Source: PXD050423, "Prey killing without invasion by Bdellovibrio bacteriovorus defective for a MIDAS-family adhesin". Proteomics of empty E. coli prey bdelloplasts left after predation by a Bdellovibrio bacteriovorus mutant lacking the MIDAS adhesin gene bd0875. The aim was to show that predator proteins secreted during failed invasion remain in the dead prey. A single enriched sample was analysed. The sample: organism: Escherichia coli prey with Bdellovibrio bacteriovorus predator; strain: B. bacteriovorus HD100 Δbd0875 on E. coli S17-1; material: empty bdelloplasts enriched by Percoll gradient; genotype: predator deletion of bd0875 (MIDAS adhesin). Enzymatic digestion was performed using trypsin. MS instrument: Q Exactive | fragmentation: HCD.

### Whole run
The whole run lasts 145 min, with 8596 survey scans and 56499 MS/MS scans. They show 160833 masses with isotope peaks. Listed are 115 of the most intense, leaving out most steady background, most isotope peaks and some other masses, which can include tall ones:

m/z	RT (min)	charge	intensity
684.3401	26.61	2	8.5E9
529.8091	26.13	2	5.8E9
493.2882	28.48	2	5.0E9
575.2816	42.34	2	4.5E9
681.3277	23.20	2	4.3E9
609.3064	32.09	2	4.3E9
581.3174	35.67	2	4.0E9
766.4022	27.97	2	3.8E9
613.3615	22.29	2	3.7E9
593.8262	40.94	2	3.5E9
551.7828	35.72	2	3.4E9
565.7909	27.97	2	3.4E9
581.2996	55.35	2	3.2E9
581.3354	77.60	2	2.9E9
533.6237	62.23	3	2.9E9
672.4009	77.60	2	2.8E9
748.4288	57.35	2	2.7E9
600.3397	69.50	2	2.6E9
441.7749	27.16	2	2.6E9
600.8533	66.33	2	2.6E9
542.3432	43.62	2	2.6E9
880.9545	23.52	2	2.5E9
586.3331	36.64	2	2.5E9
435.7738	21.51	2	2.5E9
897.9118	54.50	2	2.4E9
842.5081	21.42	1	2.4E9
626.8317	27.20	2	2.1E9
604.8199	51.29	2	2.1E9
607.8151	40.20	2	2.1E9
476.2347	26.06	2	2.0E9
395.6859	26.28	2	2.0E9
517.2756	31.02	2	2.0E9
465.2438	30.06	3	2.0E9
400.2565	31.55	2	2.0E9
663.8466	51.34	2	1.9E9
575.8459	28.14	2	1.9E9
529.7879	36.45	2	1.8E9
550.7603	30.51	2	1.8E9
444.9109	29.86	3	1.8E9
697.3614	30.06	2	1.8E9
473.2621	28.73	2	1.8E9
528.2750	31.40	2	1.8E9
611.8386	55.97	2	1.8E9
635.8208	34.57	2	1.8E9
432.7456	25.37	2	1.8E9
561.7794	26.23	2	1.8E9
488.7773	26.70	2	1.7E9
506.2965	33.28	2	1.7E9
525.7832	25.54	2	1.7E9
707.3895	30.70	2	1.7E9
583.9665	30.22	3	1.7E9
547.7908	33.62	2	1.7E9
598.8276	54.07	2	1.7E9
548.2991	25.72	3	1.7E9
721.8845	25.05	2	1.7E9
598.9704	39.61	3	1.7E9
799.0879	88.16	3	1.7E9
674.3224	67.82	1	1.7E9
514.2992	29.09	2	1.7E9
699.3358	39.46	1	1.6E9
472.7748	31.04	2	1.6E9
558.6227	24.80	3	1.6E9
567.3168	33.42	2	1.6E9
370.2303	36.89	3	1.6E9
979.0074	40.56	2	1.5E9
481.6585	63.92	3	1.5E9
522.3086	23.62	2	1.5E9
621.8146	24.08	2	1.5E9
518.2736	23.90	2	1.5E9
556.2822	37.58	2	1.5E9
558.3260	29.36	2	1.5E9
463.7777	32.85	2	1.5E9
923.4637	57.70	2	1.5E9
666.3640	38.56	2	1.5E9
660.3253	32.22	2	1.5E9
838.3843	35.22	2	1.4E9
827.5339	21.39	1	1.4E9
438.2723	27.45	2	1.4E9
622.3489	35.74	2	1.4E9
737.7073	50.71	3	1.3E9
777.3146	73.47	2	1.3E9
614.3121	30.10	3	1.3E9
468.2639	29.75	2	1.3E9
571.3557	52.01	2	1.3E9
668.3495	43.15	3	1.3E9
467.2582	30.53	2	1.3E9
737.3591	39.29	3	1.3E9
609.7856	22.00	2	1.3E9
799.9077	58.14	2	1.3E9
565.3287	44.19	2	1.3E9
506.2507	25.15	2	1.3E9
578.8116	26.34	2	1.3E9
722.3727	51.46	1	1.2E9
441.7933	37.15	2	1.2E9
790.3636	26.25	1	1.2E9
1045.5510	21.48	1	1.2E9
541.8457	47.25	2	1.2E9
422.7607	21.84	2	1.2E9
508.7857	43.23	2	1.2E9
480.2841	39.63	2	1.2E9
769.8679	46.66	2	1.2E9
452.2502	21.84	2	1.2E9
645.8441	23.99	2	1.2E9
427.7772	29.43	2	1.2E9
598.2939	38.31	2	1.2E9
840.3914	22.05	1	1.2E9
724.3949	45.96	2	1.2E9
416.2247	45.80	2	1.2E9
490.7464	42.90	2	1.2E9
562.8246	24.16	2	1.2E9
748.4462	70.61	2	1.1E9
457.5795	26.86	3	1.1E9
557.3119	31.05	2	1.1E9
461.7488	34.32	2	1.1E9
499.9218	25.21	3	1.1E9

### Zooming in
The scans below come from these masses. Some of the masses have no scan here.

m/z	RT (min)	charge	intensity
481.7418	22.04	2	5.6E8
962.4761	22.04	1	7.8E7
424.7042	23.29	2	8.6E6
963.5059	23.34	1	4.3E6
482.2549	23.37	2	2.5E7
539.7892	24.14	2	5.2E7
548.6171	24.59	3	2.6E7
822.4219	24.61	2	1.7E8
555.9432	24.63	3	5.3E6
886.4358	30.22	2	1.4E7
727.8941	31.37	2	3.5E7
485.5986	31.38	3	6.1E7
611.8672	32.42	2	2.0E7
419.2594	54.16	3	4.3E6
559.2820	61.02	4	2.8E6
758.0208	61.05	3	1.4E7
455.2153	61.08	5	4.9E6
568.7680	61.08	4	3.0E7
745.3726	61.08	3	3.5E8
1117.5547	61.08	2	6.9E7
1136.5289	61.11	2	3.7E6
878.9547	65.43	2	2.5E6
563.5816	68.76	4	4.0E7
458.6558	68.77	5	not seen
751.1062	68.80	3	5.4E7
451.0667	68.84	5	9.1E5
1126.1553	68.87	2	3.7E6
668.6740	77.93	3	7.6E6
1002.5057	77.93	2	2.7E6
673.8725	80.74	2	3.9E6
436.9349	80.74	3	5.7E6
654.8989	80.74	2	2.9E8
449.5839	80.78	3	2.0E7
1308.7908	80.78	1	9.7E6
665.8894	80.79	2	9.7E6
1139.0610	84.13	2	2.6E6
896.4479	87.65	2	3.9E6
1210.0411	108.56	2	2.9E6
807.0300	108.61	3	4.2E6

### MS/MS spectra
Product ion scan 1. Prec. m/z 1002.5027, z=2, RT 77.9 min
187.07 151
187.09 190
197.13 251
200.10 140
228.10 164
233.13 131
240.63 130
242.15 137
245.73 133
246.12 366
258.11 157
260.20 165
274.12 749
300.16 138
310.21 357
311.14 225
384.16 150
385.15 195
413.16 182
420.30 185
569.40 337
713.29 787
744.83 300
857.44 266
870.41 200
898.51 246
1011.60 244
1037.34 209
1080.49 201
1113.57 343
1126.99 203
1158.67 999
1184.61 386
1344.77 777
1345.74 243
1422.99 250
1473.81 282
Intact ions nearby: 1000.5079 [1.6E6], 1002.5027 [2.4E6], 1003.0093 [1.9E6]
Suggested sequence: SWADAEWFLNRPALAEK, probability 90%
Fragment ions: 1158.67 [y10], 1344.77 [y11], 274.12 [b2], 246.12 [a2], 1473.81 [y12], 857.44 [y15-NH3++], 898.51 [y8], 1011.60 [y9], 258.11 [internal ADA]

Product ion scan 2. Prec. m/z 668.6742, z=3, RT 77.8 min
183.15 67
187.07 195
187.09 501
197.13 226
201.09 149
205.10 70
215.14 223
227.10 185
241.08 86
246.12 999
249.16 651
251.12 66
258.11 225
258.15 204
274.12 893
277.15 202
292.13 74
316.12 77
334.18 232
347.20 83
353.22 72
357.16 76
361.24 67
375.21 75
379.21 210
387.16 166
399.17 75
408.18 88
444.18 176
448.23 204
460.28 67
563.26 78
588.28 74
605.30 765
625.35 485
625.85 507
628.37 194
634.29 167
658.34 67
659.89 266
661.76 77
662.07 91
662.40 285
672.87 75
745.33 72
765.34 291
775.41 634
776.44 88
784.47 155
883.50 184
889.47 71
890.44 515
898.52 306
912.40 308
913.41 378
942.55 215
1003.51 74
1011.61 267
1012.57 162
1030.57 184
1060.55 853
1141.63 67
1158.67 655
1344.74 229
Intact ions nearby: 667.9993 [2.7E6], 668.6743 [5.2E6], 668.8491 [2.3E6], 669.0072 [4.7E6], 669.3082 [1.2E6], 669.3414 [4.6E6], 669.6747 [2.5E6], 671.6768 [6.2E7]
The same neutral mass as scan 1, in a different charge state and at about the same time. Shared peaks include that scan's b2, y8, y9 and y10.
Suggested sequence: SWADAEWFLNRPALAEK, probability 99%
Fragment ions: 246.12 [a2], 274.12 [b2], 1158.67 [y10], 898.52 [y8], 1011.61 [y9], 1344.74 [y11], 258.11 [internal ADA], 258.15 [y2-H2O], 628.37 [y6], 784.47 [y7], 347.20 [y3], 316.12 [internal DAE], 375.21 [internal FLN], 672.87 [y11++], 353.22 [internal PALA], 1141.63 [y10-NH3], 460.28 [y4]

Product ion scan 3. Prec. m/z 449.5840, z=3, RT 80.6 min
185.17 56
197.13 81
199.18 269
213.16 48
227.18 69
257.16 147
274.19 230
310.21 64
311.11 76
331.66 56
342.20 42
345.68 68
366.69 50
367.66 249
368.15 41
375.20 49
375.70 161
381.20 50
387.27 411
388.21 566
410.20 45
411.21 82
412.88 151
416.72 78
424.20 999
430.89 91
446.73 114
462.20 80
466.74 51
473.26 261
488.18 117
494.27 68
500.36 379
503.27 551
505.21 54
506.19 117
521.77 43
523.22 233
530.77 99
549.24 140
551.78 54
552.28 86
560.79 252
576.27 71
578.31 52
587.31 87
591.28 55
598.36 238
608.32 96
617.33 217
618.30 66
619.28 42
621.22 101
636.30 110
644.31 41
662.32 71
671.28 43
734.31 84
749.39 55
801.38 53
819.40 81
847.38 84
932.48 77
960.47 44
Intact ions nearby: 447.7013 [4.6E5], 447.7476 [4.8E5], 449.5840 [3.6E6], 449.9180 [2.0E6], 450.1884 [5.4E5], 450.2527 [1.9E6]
Suggested sequence: LLDLAAPDIIVR with a calcium ion in place of two protons (+37.947 Da); the site is not settled, probability 90%
Fragment ions: 503.27 [y9++], 387.27 [y3], 500.36 [y4], 199.18 [a2], 560.79 [y10++], 274.19 [y2], 617.33 [y11++], 375.70 [y6++], 257.16 [y2-NH3], 446.73 [y8++], 636.30 [y5-NH3], 608.32 [y11-H2O++], 552.28 [y10-NH3++], 411.21 [y7++], 932.48 [a9], 576.27 [internal PD[Cation:Ca]IIV], 227.18 [b2], 494.27 [y9-H2O++], 185.17 [internal IV-CO], 551.78 [y10-H2O++], 366.69 [y6-H2O++], 213.16 [internal IV], 960.47 [b9], 342.20 [b3]

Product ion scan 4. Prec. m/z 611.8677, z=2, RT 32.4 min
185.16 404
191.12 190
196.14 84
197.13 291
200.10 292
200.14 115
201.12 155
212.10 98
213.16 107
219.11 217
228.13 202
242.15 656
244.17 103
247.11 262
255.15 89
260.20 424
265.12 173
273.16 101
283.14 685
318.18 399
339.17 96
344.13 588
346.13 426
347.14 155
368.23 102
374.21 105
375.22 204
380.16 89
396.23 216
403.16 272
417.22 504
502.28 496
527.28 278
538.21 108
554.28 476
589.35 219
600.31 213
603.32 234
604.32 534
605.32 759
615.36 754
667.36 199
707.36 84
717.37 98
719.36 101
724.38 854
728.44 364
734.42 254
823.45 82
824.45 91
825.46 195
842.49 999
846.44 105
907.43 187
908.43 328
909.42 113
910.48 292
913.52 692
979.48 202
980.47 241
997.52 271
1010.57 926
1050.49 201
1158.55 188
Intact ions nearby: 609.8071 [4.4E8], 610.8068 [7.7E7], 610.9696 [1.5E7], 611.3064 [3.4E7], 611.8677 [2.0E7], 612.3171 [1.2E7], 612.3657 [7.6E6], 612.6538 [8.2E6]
Suggested sequence: VLPANLIQAQR, probability 99%
Fragment ions: 842.49 [y7], 1010.57 [y9], 615.36 [y5], 913.52 [y8], 283.14 [internal PAN], 502.28 [y4], 185.16 [a2], 728.44 [y6], 396.23 [internal LPAN], 825.46 [y7-NH3], 213.16 [b2], 374.21 [y3]

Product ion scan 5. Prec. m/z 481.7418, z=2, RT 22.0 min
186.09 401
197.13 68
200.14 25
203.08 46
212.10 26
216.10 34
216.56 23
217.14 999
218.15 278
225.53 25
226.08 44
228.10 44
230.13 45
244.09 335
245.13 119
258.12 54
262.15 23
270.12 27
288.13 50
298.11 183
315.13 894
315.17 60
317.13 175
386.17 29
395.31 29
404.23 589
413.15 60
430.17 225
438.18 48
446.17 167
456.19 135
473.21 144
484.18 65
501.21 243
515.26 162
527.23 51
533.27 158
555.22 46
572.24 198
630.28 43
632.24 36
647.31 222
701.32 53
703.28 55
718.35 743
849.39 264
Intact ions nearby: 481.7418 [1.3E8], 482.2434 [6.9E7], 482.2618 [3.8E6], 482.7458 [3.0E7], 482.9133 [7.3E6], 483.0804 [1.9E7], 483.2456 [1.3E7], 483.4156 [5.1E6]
Suggested sequence: LMANEWAK, probability 99%
Fragment ions: 217.14 [a2], 315.13 [internal ANE], 718.35 [y6], 404.23 [y3], 186.09 [internal AN], 244.09 [internal NE], 218.15 [y2], 849.39 [y7], 501.21 [internal ANEW], 430.17 [internal NEW], 647.31 [y5], 317.13 [internal MAN], 446.17 [internal MANE], 515.26 [y4-H2O], 533.27 [y4], 245.13 [b2], 258.12 [internal WA], 701.32 [y6-NH3], 203.08 [internal MA], 230.13 [internal WA-CO], 226.08 [internal NE-H2O], 216.10 [internal NE-CO], 200.14 [y2-H2O]

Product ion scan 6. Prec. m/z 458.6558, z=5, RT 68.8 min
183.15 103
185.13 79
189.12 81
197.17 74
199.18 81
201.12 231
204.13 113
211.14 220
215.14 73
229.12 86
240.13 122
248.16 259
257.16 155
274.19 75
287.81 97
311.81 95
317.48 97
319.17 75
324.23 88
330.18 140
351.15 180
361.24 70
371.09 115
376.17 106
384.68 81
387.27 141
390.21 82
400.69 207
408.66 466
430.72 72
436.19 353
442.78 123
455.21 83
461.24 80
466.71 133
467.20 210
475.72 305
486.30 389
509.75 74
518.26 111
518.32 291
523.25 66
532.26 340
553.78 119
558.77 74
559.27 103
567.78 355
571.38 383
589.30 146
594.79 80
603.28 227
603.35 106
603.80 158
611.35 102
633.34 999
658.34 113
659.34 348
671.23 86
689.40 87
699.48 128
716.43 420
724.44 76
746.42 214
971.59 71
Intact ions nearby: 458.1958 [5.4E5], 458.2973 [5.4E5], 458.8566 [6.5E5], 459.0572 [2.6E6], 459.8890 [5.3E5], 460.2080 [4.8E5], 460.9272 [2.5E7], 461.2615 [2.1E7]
Suggested sequence: KLLDNAAADLAAISGQKPLITK with a calcium ion in place of two protons (+37.947 Da); the site is not settled, probability 40%
Fragment ions: 486.30 [y9++], 571.38 [y5], 567.78 [b11++], 532.26 [b10++], 475.72 [b9++], 248.16 [y2], 467.20 [b9-NH3++], 466.71 [b9-H2O++], 699.48 [y6], 442.78 [y8++], 559.27 [b11-NH3++], 324.23 [internal PLI], 594.79 [b12-NH3++], 558.77 [b11-H2O++], 971.59 [y9], 361.24 [y3], 523.25 [b10-H2O++]

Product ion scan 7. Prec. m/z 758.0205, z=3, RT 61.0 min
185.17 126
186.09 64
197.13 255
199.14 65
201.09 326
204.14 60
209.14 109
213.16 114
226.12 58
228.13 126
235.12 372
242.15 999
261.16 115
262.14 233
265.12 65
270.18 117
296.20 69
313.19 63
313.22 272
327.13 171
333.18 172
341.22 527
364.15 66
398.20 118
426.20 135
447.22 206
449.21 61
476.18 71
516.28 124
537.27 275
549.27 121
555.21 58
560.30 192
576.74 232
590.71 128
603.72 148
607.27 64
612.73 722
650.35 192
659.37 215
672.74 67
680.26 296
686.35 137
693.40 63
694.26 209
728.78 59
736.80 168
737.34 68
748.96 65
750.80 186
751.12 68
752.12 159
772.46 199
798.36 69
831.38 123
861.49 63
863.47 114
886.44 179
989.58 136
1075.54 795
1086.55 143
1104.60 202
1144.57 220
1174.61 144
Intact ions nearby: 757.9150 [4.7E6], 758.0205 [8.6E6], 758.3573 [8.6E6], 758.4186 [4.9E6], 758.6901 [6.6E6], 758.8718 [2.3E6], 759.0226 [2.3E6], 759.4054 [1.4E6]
Suggested sequence: AEYTPHVDTGDYIIVLNADK and a calcium ion in place of two protons (+37.947 Da), position not fixed by the fragments, probability 90%
Fragment ions: 612.73 [b11++], 201.09 [b2], 262.14 [y2], 659.37 [y6], 694.26 [b12++], 447.22 [y4], 772.46 [y7], 560.30 [y5], 750.80 [b13++], 333.18 [y3], 603.72 [b11-H2O++], 476.18 [b8++], 364.15 [b3], 555.21 [b10++]

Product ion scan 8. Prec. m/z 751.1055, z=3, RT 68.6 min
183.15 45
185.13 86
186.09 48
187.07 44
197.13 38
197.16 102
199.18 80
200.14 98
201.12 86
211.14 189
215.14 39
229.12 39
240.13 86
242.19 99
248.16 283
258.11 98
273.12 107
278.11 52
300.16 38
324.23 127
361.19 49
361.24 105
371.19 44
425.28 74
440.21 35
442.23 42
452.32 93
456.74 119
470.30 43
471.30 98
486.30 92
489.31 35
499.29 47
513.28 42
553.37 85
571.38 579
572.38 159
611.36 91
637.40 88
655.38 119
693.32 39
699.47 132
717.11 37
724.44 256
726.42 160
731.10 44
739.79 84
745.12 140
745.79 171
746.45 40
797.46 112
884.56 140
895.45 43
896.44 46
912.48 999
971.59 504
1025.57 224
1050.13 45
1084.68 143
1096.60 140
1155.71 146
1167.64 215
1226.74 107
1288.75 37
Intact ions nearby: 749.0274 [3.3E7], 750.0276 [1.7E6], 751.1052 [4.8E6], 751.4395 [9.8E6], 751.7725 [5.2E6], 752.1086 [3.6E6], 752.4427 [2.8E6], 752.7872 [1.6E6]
Suggested sequence: KLLDNAAADLAAISGQKPLITK, probability 99%
Fragment ions: 912.48 [b9], 571.38 [y5], 971.59 [y9], 248.16 [y2], 1025.57 [b10], 1167.64 [b12], 211.14 [internal PL], 1155.71 [y11], 1084.68 [y10], 884.56 [y8], 1096.60 [b11], 699.47 [y6], 324.23 [internal PLI], 655.38 [b6], 456.74 [b9++], 797.46 [b8], 1226.74 [y12], 273.12 [internal SGQ], 361.24 [y3], 242.19 [b2], 258.11 [internal AAD], 452.32 [internal KPLI], 486.30 [y9++], 185.13 [internal LA], 201.12 [internal IS], 553.37 [y5-H2O], 425.28 [internal PLIT], 186.09 [internal NA], 183.15 [internal PL-CO], 187.07 [internal AD], 371.19 [internal AADL], 470.30 [b4], 895.45 [b9-NH3], 229.12 [internal LD], 215.14 [internal IT], 300.16 [internal ADL], 197.13 [internal IT-H2O]

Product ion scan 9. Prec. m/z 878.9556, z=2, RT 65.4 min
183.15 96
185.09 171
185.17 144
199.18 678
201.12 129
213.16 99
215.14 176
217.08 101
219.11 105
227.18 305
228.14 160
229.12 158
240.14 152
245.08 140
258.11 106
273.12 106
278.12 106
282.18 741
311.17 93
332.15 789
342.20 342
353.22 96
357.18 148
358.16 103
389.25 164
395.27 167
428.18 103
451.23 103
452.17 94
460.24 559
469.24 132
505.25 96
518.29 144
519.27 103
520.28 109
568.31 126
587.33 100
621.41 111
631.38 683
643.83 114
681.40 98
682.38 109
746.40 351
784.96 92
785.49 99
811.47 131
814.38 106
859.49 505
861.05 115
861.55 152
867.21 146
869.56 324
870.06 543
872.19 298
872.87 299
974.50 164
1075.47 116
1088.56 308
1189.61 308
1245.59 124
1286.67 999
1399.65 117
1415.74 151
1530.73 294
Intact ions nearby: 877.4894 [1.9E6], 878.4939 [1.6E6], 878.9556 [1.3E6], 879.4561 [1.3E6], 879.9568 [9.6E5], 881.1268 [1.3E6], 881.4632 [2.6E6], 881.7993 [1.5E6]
Suggested sequence: LLDEPTNDLDIETLR, probability 99%
Fragment ions: 1286.67 [y11], 631.38 [y5], 199.18 [a2], 859.49 [y7], 746.40 [y6], 342.20 [b3], 1088.56 [y9], 1189.61 [y10], 227.18 [b2], 1530.73 [y13], 389.25 [y3], 974.50 [y8], 518.29 [y4], 568.31 [b5], 643.83 [y11++], 428.18 [internal PTND], 358.16 [internal LDE]

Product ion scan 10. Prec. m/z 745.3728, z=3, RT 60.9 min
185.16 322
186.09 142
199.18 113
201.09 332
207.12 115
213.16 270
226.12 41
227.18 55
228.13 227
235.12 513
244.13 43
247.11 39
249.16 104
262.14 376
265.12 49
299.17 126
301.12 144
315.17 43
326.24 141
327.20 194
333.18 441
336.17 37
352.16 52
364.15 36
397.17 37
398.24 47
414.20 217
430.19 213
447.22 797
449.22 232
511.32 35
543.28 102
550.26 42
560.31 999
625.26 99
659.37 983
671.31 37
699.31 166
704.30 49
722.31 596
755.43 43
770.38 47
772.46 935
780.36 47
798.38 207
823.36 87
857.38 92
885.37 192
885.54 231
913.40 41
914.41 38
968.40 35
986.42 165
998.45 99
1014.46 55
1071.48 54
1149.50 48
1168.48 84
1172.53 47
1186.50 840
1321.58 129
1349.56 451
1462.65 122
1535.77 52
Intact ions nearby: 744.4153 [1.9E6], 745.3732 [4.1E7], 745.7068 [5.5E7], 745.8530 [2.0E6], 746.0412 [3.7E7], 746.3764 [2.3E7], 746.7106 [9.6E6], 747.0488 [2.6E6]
Relative to scan 7, this peptide measures about 37.94 Da lighter. Recurring here: that scan's b2, b3, y2, y3, y4, y5, y6 and y7.
Suggested sequence: AEYTPHVDTGDYIIVLNADK, probability 99%
Fragment ions: 560.31 [y5], 659.37 [y6], 772.46 [y7], 1186.50 [b11], 447.22 [y4], 235.12 [internal PH], 1349.56 [b12], 333.18 [y3], 262.14 [y2], 201.09 [b2], 185.16 [internal IV-CO], 213.16 [internal IV], 449.22 [internal PHVD], 885.54 [y8], 228.13 [internal LN], 414.20 [internal LNAD], 430.19 [y4-NH3], 798.38 [b7], 327.20 [internal VLN], 699.31 [b6], 301.12 [internal NAD], 186.09 [internal NA], 326.24 [internal IIV], 1321.58 [a12], 299.17 [internal LNA], 1462.65 [b13], 207.12 [internal PH-CO], 199.18 [internal II-CO], 543.28 [y5-NH3], 1014.46 [b9], 227.18 [internal II], 1071.48 [b10], 352.16 [internal HVD], 265.12 [internal YT], 398.24 [internal VLNA], 315.17 [y3-H2O], 755.43 [y7-NH3], 244.13 [y2-H2O], 247.11 [internal YT-H2O], 671.31 [a6], 336.17 [internal TPH], 364.15 [b3]

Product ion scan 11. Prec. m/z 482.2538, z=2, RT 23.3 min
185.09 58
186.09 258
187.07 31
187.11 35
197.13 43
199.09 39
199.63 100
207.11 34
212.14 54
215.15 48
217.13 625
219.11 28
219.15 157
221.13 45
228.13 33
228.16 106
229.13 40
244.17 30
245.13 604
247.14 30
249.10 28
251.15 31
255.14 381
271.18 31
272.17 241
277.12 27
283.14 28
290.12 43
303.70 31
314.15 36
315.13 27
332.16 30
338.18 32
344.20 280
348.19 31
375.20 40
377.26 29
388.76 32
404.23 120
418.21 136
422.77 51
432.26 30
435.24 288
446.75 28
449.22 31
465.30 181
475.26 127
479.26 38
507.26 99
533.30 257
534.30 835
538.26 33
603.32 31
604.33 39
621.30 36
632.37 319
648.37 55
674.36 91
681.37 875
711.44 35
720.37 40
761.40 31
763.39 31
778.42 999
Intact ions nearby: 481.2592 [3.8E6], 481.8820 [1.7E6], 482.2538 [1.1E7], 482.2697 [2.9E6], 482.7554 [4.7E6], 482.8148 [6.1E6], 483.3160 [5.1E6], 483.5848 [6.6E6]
Suggested sequence: GQPFVYPR, probability 90%
Fragment ions: 778.42 [y6], 681.37 [y5], 534.30 [y4], 217.13 [internal PF-CO], 245.13 [internal PF], 255.14 [a3], 435.24 [y3], 344.20 [internal PFV], 186.09 [b2], 272.17 [y2], 219.15 [internal FV-CO], 418.21 [y3-NH3], 507.26 [internal PFVY], 761.40 [y6-NH3], 247.14 [internal FV], 283.14 [b3]

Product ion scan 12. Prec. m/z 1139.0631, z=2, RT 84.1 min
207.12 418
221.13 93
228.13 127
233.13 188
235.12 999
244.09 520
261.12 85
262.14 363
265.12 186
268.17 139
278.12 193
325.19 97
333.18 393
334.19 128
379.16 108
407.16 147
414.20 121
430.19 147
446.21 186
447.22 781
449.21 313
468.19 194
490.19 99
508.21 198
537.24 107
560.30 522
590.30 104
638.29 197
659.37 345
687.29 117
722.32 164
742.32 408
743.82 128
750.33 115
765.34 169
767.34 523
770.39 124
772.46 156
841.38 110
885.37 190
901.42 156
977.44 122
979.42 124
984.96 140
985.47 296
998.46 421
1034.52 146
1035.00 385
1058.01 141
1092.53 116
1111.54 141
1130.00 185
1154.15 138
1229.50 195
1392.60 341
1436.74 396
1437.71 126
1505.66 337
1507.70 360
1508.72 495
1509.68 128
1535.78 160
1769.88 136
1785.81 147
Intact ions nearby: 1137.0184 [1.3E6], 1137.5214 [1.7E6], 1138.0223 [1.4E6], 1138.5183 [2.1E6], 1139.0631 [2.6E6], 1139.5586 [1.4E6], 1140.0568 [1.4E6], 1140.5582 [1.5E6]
Relative to scan 10, this peptide measures about 43.02 Da heavier. The peaks in common include scan 10's y2, y3, y4, y5, y6 and y7. Moved by the same mass: that scan's b3 to 407.16, b6 to 742.32, b7 to 841.38, b11 to 1229.50, b13 to 1505.66.
Suggested sequence: [Carbamyl]-AEYTPHVDTGDYIIVLNADK, probability 70%
Fragment ions: 447.22 [y4], 560.30 [y5], 244.09 [b2], 742.32 [b6], 1436.74 [y13], 333.18 [y3], 262.14 [y2], 659.37 [y6], 1505.66 [b13], 449.21 [internal PHVD], 508.21 [b4], 1229.50 [b11], 1535.78 [y14], 772.46 [y7], 407.16 [b3], 430.19 [y4-NH3], 1769.88 [y16], 334.19 [internal PHV], 414.20 [internal LNAD], 841.38 [b7], 379.16 [a3], 490.19 [b4-H2O]

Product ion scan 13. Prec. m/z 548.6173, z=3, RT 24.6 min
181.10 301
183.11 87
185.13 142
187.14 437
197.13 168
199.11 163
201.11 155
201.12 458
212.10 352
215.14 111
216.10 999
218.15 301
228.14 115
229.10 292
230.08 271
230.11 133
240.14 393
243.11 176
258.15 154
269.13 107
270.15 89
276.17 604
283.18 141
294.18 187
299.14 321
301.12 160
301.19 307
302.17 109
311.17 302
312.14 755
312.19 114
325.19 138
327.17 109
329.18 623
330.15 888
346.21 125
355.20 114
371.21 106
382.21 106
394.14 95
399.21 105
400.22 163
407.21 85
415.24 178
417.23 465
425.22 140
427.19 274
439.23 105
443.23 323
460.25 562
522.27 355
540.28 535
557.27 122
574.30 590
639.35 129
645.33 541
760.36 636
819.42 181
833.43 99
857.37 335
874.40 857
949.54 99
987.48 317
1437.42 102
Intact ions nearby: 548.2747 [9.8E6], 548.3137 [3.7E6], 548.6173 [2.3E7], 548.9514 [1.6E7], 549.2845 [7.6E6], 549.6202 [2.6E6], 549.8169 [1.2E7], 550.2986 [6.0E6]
Suggested sequence: SGALAGTVLNDANNQAK, probability 99%
Fragment ions: 216.10 [b3], 874.40 [y8], 760.36 [y7], 329.18 [b4], 574.30 [y5], 460.25 [y4], 645.33 [y6], 540.28 [b7-H2O], 201.12 [y2-NH3], 240.14 [internal GTV-H2O], 212.10 [internal AGT-H2O], 857.37 [y8-NH3], 443.23 [y4-NH3], 987.48 [y9], 301.19 [a4], 311.17 [b4-H2O], 218.15 [y2], 230.08 [internal ND], 243.11 [internal NQ], 400.22 [b5], 301.12 [internal NDA], 258.15 [internal GTV], 185.13 [internal AL], 230.11 [internal AGT], 639.35 [b8-H2O], 346.21 [y3], 557.27 [y5-NH3], 228.14 [internal LN], 382.21 [b5-H2O], 439.23 [b6-H2O]

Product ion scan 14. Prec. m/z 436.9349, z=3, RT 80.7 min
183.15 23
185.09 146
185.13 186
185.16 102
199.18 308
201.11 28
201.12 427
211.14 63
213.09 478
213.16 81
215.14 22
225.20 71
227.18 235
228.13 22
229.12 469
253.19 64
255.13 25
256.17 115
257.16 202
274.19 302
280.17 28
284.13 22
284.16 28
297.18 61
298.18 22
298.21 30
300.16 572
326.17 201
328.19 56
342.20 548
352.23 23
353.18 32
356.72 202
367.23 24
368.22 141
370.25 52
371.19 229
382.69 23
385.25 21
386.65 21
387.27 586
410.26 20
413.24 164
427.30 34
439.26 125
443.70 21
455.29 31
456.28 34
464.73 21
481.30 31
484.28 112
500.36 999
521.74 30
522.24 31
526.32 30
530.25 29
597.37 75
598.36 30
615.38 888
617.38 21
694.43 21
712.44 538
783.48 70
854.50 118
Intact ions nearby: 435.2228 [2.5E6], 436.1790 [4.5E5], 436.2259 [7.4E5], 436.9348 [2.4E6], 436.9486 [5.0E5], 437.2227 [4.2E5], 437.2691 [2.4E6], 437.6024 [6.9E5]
Compared with scan 3, this peptide measures about 37.95 Da lighter. Recurring here: that scan's b2, b3, y2, y3 and y4. Moved by the same mass, divided by the ion's charge: that scan's y6++ to 356.72, y11++ to 598.36.
Suggested sequence: LLDLAAPDIIVR, probability 99%
Fragment ions: 500.36 [y4], 615.38 [y5], 387.27 [y3], 300.16 [internal DLA], 342.20 [b3], 712.44 [y6], 213.09 [internal PD], 229.12 [internal LD], 201.12 [internal LD-CO], 199.18 [a2], 274.19 [y2], 227.18 [b2], 371.19 [internal DLAA], 356.72 [y6++], 257.16 [y2-NH3], 326.17 [internal PDI], 185.13 [internal LA], 413.24 [internal LDLA], 185.09 [internal PD-CO], 439.26 [internal PDII], 854.50 [y8], 256.17 [internal LAA], 185.16 [internal IV-CO], 213.16 [internal IV], 597.37 [b6], 783.48 [y7], 370.25 [y3-NH3], 427.30 [a4], 455.29 [b4], 526.32 [b5], 598.36 [y11++], 284.13 [internal APD]

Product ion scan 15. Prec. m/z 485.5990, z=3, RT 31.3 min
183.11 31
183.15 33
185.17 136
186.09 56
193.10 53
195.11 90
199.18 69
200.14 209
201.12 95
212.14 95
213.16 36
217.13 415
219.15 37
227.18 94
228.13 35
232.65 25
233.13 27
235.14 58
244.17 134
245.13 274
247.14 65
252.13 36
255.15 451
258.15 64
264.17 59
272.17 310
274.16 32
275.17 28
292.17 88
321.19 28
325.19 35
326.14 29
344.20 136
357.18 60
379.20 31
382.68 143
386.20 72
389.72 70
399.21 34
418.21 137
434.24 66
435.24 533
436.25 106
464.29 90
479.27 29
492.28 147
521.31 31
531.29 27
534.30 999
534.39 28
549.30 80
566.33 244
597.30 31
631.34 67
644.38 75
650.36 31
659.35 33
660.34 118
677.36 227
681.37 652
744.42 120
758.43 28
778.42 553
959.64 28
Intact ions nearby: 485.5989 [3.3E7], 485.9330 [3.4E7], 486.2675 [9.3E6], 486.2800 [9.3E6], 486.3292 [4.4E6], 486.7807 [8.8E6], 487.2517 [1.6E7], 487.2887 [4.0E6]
Against scan 11, this peptide measures about 491.28 Da heavier. Shared peaks include that scan's y2, y3, y4, y5 and y6. Moved by the same mass: that scan's b2 to 677.36 (b6 here).
Suggested sequence: KYSIGQPFVYPR, probability 99%
Fragment ions: 534.30 [y4], 681.37 [y5], 778.42 [y6], 435.24 [y3], 255.15 [y2-NH3], 217.13 [internal PF-CO], 272.17 [y2], 245.13 [internal PF], 677.36 [b6], 492.28 [b4], 418.21 [y3-NH3], 344.20 [internal PFV], 660.34 [b6-NH3], 201.12 [internal SI], 464.29 [a4], 292.17 [b2], 549.30 [b5], 386.20 [internal SIGQ], 389.72 [y6++], 247.14 [internal FV], 258.15 [internal SIG], 264.17 [a2], 186.09 [internal GQ], 219.15 [internal FV-CO], 659.35 [b6-H2O], 274.16 [b2-H2O], 521.31 [a5], 379.20 [b3], 183.11 [internal SI-H2O], 531.29 [b5-H2O]

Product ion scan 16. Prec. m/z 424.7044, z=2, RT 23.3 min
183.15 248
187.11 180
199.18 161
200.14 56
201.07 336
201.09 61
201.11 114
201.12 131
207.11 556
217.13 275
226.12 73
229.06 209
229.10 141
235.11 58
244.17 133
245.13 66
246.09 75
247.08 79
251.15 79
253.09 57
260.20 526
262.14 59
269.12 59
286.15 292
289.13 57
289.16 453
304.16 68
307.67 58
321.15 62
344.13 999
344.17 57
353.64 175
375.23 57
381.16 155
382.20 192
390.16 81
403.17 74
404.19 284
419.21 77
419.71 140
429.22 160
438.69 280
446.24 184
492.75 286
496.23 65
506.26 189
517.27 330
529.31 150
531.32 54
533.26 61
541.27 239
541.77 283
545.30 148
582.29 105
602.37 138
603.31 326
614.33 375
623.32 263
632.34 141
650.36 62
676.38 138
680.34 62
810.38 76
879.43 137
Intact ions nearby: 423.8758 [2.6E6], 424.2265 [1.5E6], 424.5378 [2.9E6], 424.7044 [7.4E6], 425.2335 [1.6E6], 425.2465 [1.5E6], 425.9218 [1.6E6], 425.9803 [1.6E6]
Suggested sequence: MNPMDLK, probability 45%
Fragment ions: 260.20 [y2], 603.31 [y5], 229.06 [b2-NH3], 506.26 [y4], 246.09 [b2], 375.23 [y3]

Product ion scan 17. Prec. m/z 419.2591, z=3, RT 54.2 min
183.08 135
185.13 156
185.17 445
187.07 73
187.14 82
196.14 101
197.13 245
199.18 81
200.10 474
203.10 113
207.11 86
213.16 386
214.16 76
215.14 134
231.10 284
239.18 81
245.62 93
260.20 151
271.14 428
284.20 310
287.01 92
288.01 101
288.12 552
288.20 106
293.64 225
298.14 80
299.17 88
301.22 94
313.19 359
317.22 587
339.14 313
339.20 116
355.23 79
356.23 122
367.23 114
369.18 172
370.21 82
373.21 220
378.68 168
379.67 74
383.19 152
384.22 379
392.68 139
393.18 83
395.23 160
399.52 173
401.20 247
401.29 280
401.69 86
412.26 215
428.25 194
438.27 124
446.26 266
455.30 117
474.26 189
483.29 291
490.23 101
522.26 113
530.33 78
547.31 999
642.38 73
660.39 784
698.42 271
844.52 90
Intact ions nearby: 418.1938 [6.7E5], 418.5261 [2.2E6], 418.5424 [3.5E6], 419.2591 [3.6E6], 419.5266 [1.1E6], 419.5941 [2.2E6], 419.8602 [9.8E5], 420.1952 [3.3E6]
Suggested sequence: VLAQAIITEGLK, probability 99%
Fragment ions: 547.31 [y5], 660.39 [y6], 317.22 [y3], 288.12 [internal TEG], 185.17 [a2], 271.14 [internal AQA], 213.16 [b2], 384.22 [internal LAQA], 313.19 [internal LAQ], 284.20 [b3], 483.29 [b5], 446.26 [y4], 401.20 [internal ITEG], 412.26 [b4], 428.25 [y4-H2O], 395.23 [b4-NH3], 260.20 [y2], 455.30 [a5], 844.52 [y8]

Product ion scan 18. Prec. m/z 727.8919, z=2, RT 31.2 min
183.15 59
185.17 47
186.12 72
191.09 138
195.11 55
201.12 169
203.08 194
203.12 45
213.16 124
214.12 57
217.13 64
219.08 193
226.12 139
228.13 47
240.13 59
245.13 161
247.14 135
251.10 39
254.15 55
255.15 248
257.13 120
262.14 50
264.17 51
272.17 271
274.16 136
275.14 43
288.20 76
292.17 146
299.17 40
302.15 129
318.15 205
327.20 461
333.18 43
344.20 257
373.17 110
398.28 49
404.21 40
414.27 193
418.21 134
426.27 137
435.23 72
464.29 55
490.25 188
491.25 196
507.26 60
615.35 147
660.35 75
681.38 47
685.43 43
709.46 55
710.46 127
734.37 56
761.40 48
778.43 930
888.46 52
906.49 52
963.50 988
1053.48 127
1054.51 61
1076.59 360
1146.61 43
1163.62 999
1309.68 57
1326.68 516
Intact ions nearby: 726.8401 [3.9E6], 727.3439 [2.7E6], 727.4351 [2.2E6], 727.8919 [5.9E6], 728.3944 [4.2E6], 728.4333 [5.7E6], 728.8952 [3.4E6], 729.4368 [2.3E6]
The same neutral mass as scan 15, in a different charge state and at about the same time. Recurring here: scan 15's b2, y2, y3 and y6.
Suggested sequence: KYSIGQPFVYPR, probability 99%
Fragment ions: 1163.62 [y10], 963.50 [y8], 778.43 [y6], 1326.68 [y11], 1076.59 [y9], 272.17 [y2], 344.20 [internal PFV], 255.15 [y2-NH3], 201.12 [internal SI], 245.13 [internal PF], 292.17 [b2], 226.12 [internal QP], 274.16 [b2-H2O], 247.14 [internal FV], 418.21 [y3-NH3], 435.23 [y3], 217.13 [internal PF-CO], 507.26 [internal PFVY], 906.49 [y7], 264.17 [a2], 761.40 [y6-NH3], 275.14 [b2-NH3], 299.17 [internal IGQ], 251.10 [internal YS]

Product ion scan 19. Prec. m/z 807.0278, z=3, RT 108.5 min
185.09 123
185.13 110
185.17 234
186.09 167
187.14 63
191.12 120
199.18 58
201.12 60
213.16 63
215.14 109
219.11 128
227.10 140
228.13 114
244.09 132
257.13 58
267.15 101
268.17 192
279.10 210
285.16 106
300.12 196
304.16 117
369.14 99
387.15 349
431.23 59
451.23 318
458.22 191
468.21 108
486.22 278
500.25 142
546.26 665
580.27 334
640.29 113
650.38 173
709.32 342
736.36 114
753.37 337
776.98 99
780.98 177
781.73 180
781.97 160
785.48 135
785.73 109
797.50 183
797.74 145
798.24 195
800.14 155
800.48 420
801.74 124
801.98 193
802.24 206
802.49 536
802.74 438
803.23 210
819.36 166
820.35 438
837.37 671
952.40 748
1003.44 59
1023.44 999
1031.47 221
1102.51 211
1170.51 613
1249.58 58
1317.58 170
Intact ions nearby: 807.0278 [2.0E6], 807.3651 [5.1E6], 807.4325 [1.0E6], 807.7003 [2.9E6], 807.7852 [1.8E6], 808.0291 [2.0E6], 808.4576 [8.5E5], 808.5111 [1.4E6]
Suggested sequence: SPSDVPGLYDAFFADQEEFER, probability 99%
Fragment ions: 1023.44 [y8], 952.40 [y7], 837.37 [y6], 546.26 [internal PGLYD], 1170.51 [y9], 820.35 [y6-NH3], 387.15 [b4], 709.32 [y5], 753.37 [b8], 580.27 [y4], 451.23 [y3], 486.22 [b5], 1031.47 [b10], 1102.51 [b11], 279.10 [internal YD], 300.12 [internal PSD], 268.17 [internal PGL], 458.22 [a5], 1317.58 [y10], 819.36 [y6-H2O], 244.09 [internal DQ], 219.11 [internal AF], 185.09 [b2], 191.12 [internal AF-CO], 304.16 [y2], 640.29 [b7], 468.21 [b5-H2O], 369.14 [b4-H2O], 431.23 [internal PGLY], 1249.58 [b12]

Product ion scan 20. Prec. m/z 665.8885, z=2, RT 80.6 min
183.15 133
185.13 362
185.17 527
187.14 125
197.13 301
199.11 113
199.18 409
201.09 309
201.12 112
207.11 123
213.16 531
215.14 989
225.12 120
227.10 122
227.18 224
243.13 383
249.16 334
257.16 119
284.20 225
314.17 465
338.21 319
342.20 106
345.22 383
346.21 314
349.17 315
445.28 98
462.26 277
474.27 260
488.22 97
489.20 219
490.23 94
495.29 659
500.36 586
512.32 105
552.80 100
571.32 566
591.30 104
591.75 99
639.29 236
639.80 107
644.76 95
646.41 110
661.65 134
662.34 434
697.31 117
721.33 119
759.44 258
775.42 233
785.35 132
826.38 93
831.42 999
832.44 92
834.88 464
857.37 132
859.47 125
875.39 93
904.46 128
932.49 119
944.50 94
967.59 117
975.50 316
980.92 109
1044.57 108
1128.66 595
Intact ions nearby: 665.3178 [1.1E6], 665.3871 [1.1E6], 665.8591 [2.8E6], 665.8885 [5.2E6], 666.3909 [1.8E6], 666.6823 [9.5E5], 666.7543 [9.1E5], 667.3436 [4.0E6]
Suggested sequence: no confident match

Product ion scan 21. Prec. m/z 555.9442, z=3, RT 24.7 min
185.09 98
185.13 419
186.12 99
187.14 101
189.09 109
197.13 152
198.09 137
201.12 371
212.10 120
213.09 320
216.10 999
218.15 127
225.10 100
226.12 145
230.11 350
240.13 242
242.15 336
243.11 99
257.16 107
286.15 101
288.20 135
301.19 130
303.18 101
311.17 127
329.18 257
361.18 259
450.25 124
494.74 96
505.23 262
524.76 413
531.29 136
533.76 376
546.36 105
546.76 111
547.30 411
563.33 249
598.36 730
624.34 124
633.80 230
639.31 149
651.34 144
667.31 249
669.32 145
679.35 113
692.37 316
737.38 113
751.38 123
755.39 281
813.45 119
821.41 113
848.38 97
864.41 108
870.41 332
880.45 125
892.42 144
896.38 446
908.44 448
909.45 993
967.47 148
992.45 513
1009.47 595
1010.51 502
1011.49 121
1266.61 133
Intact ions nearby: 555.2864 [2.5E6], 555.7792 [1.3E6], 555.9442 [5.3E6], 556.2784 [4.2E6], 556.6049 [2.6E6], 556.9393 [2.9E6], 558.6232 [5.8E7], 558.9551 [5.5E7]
Suggested sequence: SGALAGTVLNDANNQAK plus a sodium ion in place of a proton (+21.982 Da), site not determined, probability 40%
Fragment ions: 216.10 [b3], 1009.47 [y9], 992.45 [y9-NH3], 896.38 [y8], 201.12 [y2-NH3], 230.11 [internal AGT], 242.15 [internal GAL], 505.23 [y9++], 329.18 [b4], 633.80 [y12++], 669.32 [y13++], 198.09 [b3-H2O], 1266.61 [y12], 301.19 [a4], 218.15 [y2], 311.17 [b4-H2O], 212.10 [internal AGT-H2O]

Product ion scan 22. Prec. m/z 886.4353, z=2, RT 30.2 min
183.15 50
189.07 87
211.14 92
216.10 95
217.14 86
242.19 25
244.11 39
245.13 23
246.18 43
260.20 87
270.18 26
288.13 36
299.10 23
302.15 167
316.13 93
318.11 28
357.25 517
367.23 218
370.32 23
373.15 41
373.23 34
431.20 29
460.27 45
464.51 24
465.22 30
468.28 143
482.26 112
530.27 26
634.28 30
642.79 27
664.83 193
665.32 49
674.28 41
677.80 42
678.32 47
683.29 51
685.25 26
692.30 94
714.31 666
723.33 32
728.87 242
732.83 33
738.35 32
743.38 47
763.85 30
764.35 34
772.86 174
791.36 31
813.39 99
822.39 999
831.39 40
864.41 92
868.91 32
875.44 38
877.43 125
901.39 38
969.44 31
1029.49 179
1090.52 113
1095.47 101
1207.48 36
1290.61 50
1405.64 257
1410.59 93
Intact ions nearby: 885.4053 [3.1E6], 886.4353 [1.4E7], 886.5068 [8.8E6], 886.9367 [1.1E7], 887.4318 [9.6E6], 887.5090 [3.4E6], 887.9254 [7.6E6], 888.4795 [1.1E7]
Suggested sequence: WEGITRPYSAEDVVK plus a sodium ion in place of a proton (+21.982 Da), site not determined, probability 90%
Fragment ions: 714.31 [b12++], 728.87 [y13++], 1029.49 [y9], 877.43 [parent-H2O++], 1090.52 [b9], 482.26 [y4], 813.39 [b14++], 316.13 [b2], 1410.59 [b12-NH3], 1290.61 [b11], 665.32 [y6-NH3], 743.38 [b6], 246.18 [y2], 373.15 [b3], 288.13 [a2], 764.35 [b13++ M+1], 763.85 [b13++]

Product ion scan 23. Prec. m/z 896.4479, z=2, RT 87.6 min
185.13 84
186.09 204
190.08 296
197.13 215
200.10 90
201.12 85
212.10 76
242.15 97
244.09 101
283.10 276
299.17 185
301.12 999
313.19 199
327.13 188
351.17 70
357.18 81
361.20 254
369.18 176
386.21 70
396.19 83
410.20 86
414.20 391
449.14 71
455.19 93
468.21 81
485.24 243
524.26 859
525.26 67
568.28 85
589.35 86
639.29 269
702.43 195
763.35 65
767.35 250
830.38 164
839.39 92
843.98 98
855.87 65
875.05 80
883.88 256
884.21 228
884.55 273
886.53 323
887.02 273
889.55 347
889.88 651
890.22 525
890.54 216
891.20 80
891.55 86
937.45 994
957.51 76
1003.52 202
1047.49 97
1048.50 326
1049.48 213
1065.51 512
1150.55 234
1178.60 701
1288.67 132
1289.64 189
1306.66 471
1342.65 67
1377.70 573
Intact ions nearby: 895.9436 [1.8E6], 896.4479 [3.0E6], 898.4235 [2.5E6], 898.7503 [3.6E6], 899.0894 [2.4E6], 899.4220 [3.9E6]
Suggested sequence: DGQLAQLQGLQDYWR picked at isotope +1, probability 99%
Fragment ions: 301.12 [b3], 937.45 [y7], 524.26 [y3], 1178.60 [y9], 1377.70 [y11], 1065.51 [y8], 1306.66 [y10], 414.20 [b4], 1048.50 [y8-H2O M+1], 283.10 [b3-H2O], 639.29 [y4], 361.20 [y2], 767.35 [y5], 485.24 [b5], 186.09 [internal GQ], 313.19 [internal QLA], 1289.64 [y10-NH3], 299.17 [internal GQL], 244.09 [internal QD], 1047.49 [y8-H2O], 242.15 [internal QL], 200.10 [internal AQ], 185.13 [internal LA], 396.19 [b4-H2O], 468.21 [b5-NH3], 386.21 [a4]

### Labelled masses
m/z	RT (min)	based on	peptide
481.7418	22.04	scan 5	LMANEWAK
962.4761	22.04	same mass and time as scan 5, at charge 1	LMANEWAK
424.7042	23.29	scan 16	MNPMDLK (only a guess)
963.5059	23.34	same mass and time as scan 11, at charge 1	GQPFVYPR
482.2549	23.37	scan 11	GQPFVYPR
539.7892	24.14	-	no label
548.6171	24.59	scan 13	SGALAGTVLNDANNQAK
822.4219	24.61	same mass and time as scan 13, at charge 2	SGALAGTVLNDANNQAK
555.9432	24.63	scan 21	SGALAGTVLNDANNQAK plus a sodium ion in place of a proton (+21.982 Da), site not determined (only a guess)
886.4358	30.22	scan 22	WEGITRPYSAEDVVK, carrying a sodium ion in place of a proton (+21.982 Da) at an undetermined site
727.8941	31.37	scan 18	KYSIGQPFVYPR
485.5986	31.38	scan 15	KYSIGQPFVYPR
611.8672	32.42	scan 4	VLPANLIQAQR
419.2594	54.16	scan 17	VLAQAIITEGLK
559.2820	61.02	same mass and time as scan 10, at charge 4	AEYTPHVDTGDYIIVLNADK
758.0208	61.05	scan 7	AEYTPHVDTGDYIIVLNADK and a calcium ion in place of two protons (+37.947 Da), position not fixed by the fragments
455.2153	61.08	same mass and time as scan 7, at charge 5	AEYTPHVDTGDYIIVLNADK + a calcium ion in place of two protons (+37.947 Da) (site open)
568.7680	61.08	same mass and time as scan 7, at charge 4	AEYTPHVDTGDYIIVLNADK + a calcium ion in place of two protons (+37.947 Da) (site open)
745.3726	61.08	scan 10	AEYTPHVDTGDYIIVLNADK
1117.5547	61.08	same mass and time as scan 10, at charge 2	AEYTPHVDTGDYIIVLNADK
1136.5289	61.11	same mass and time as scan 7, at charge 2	AEYTPHVDTGDYIIVLNADK, carrying a calcium ion in place of two protons (+37.947 Da) at an undetermined site
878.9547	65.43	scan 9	LLDEPTNDLDIETLR
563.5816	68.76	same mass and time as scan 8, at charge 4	KLLDNAAADLAAISGQKPLITK
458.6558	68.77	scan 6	KLLDNAAADLAAISGQKPLITK, carrying a calcium ion in place of two protons (+37.947 Da) at an undetermined site (only a guess)
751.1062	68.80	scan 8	KLLDNAAADLAAISGQKPLITK
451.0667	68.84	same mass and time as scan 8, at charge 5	KLLDNAAADLAAISGQKPLITK
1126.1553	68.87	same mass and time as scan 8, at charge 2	KLLDNAAADLAAISGQKPLITK
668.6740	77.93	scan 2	SWADAEWFLNRPALAEK
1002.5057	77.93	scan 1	SWADAEWFLNRPALAEK
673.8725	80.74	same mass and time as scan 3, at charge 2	LLDLAAPDIIVR with a calcium ion in place of two protons (+37.947 Da) (unlocalised)
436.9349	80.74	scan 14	LLDLAAPDIIVR
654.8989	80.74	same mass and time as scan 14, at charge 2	LLDLAAPDIIVR
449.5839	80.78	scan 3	LLDLAAPDIIVR with a calcium ion in place of two protons (+37.947 Da) (unlocalised)
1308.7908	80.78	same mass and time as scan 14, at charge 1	LLDLAAPDIIVR
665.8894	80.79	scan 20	no label
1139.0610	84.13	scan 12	[Carbamyl]-AEYTPHVDTGDYIIVLNADK (uncertain)
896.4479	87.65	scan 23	DGQLAQLQGLQDYWR picked at isotope +1
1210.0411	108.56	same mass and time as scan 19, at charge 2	SPSDVPGLYDAFFADQEEFER
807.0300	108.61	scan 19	SPSDVPGLYDAFFADQEEFER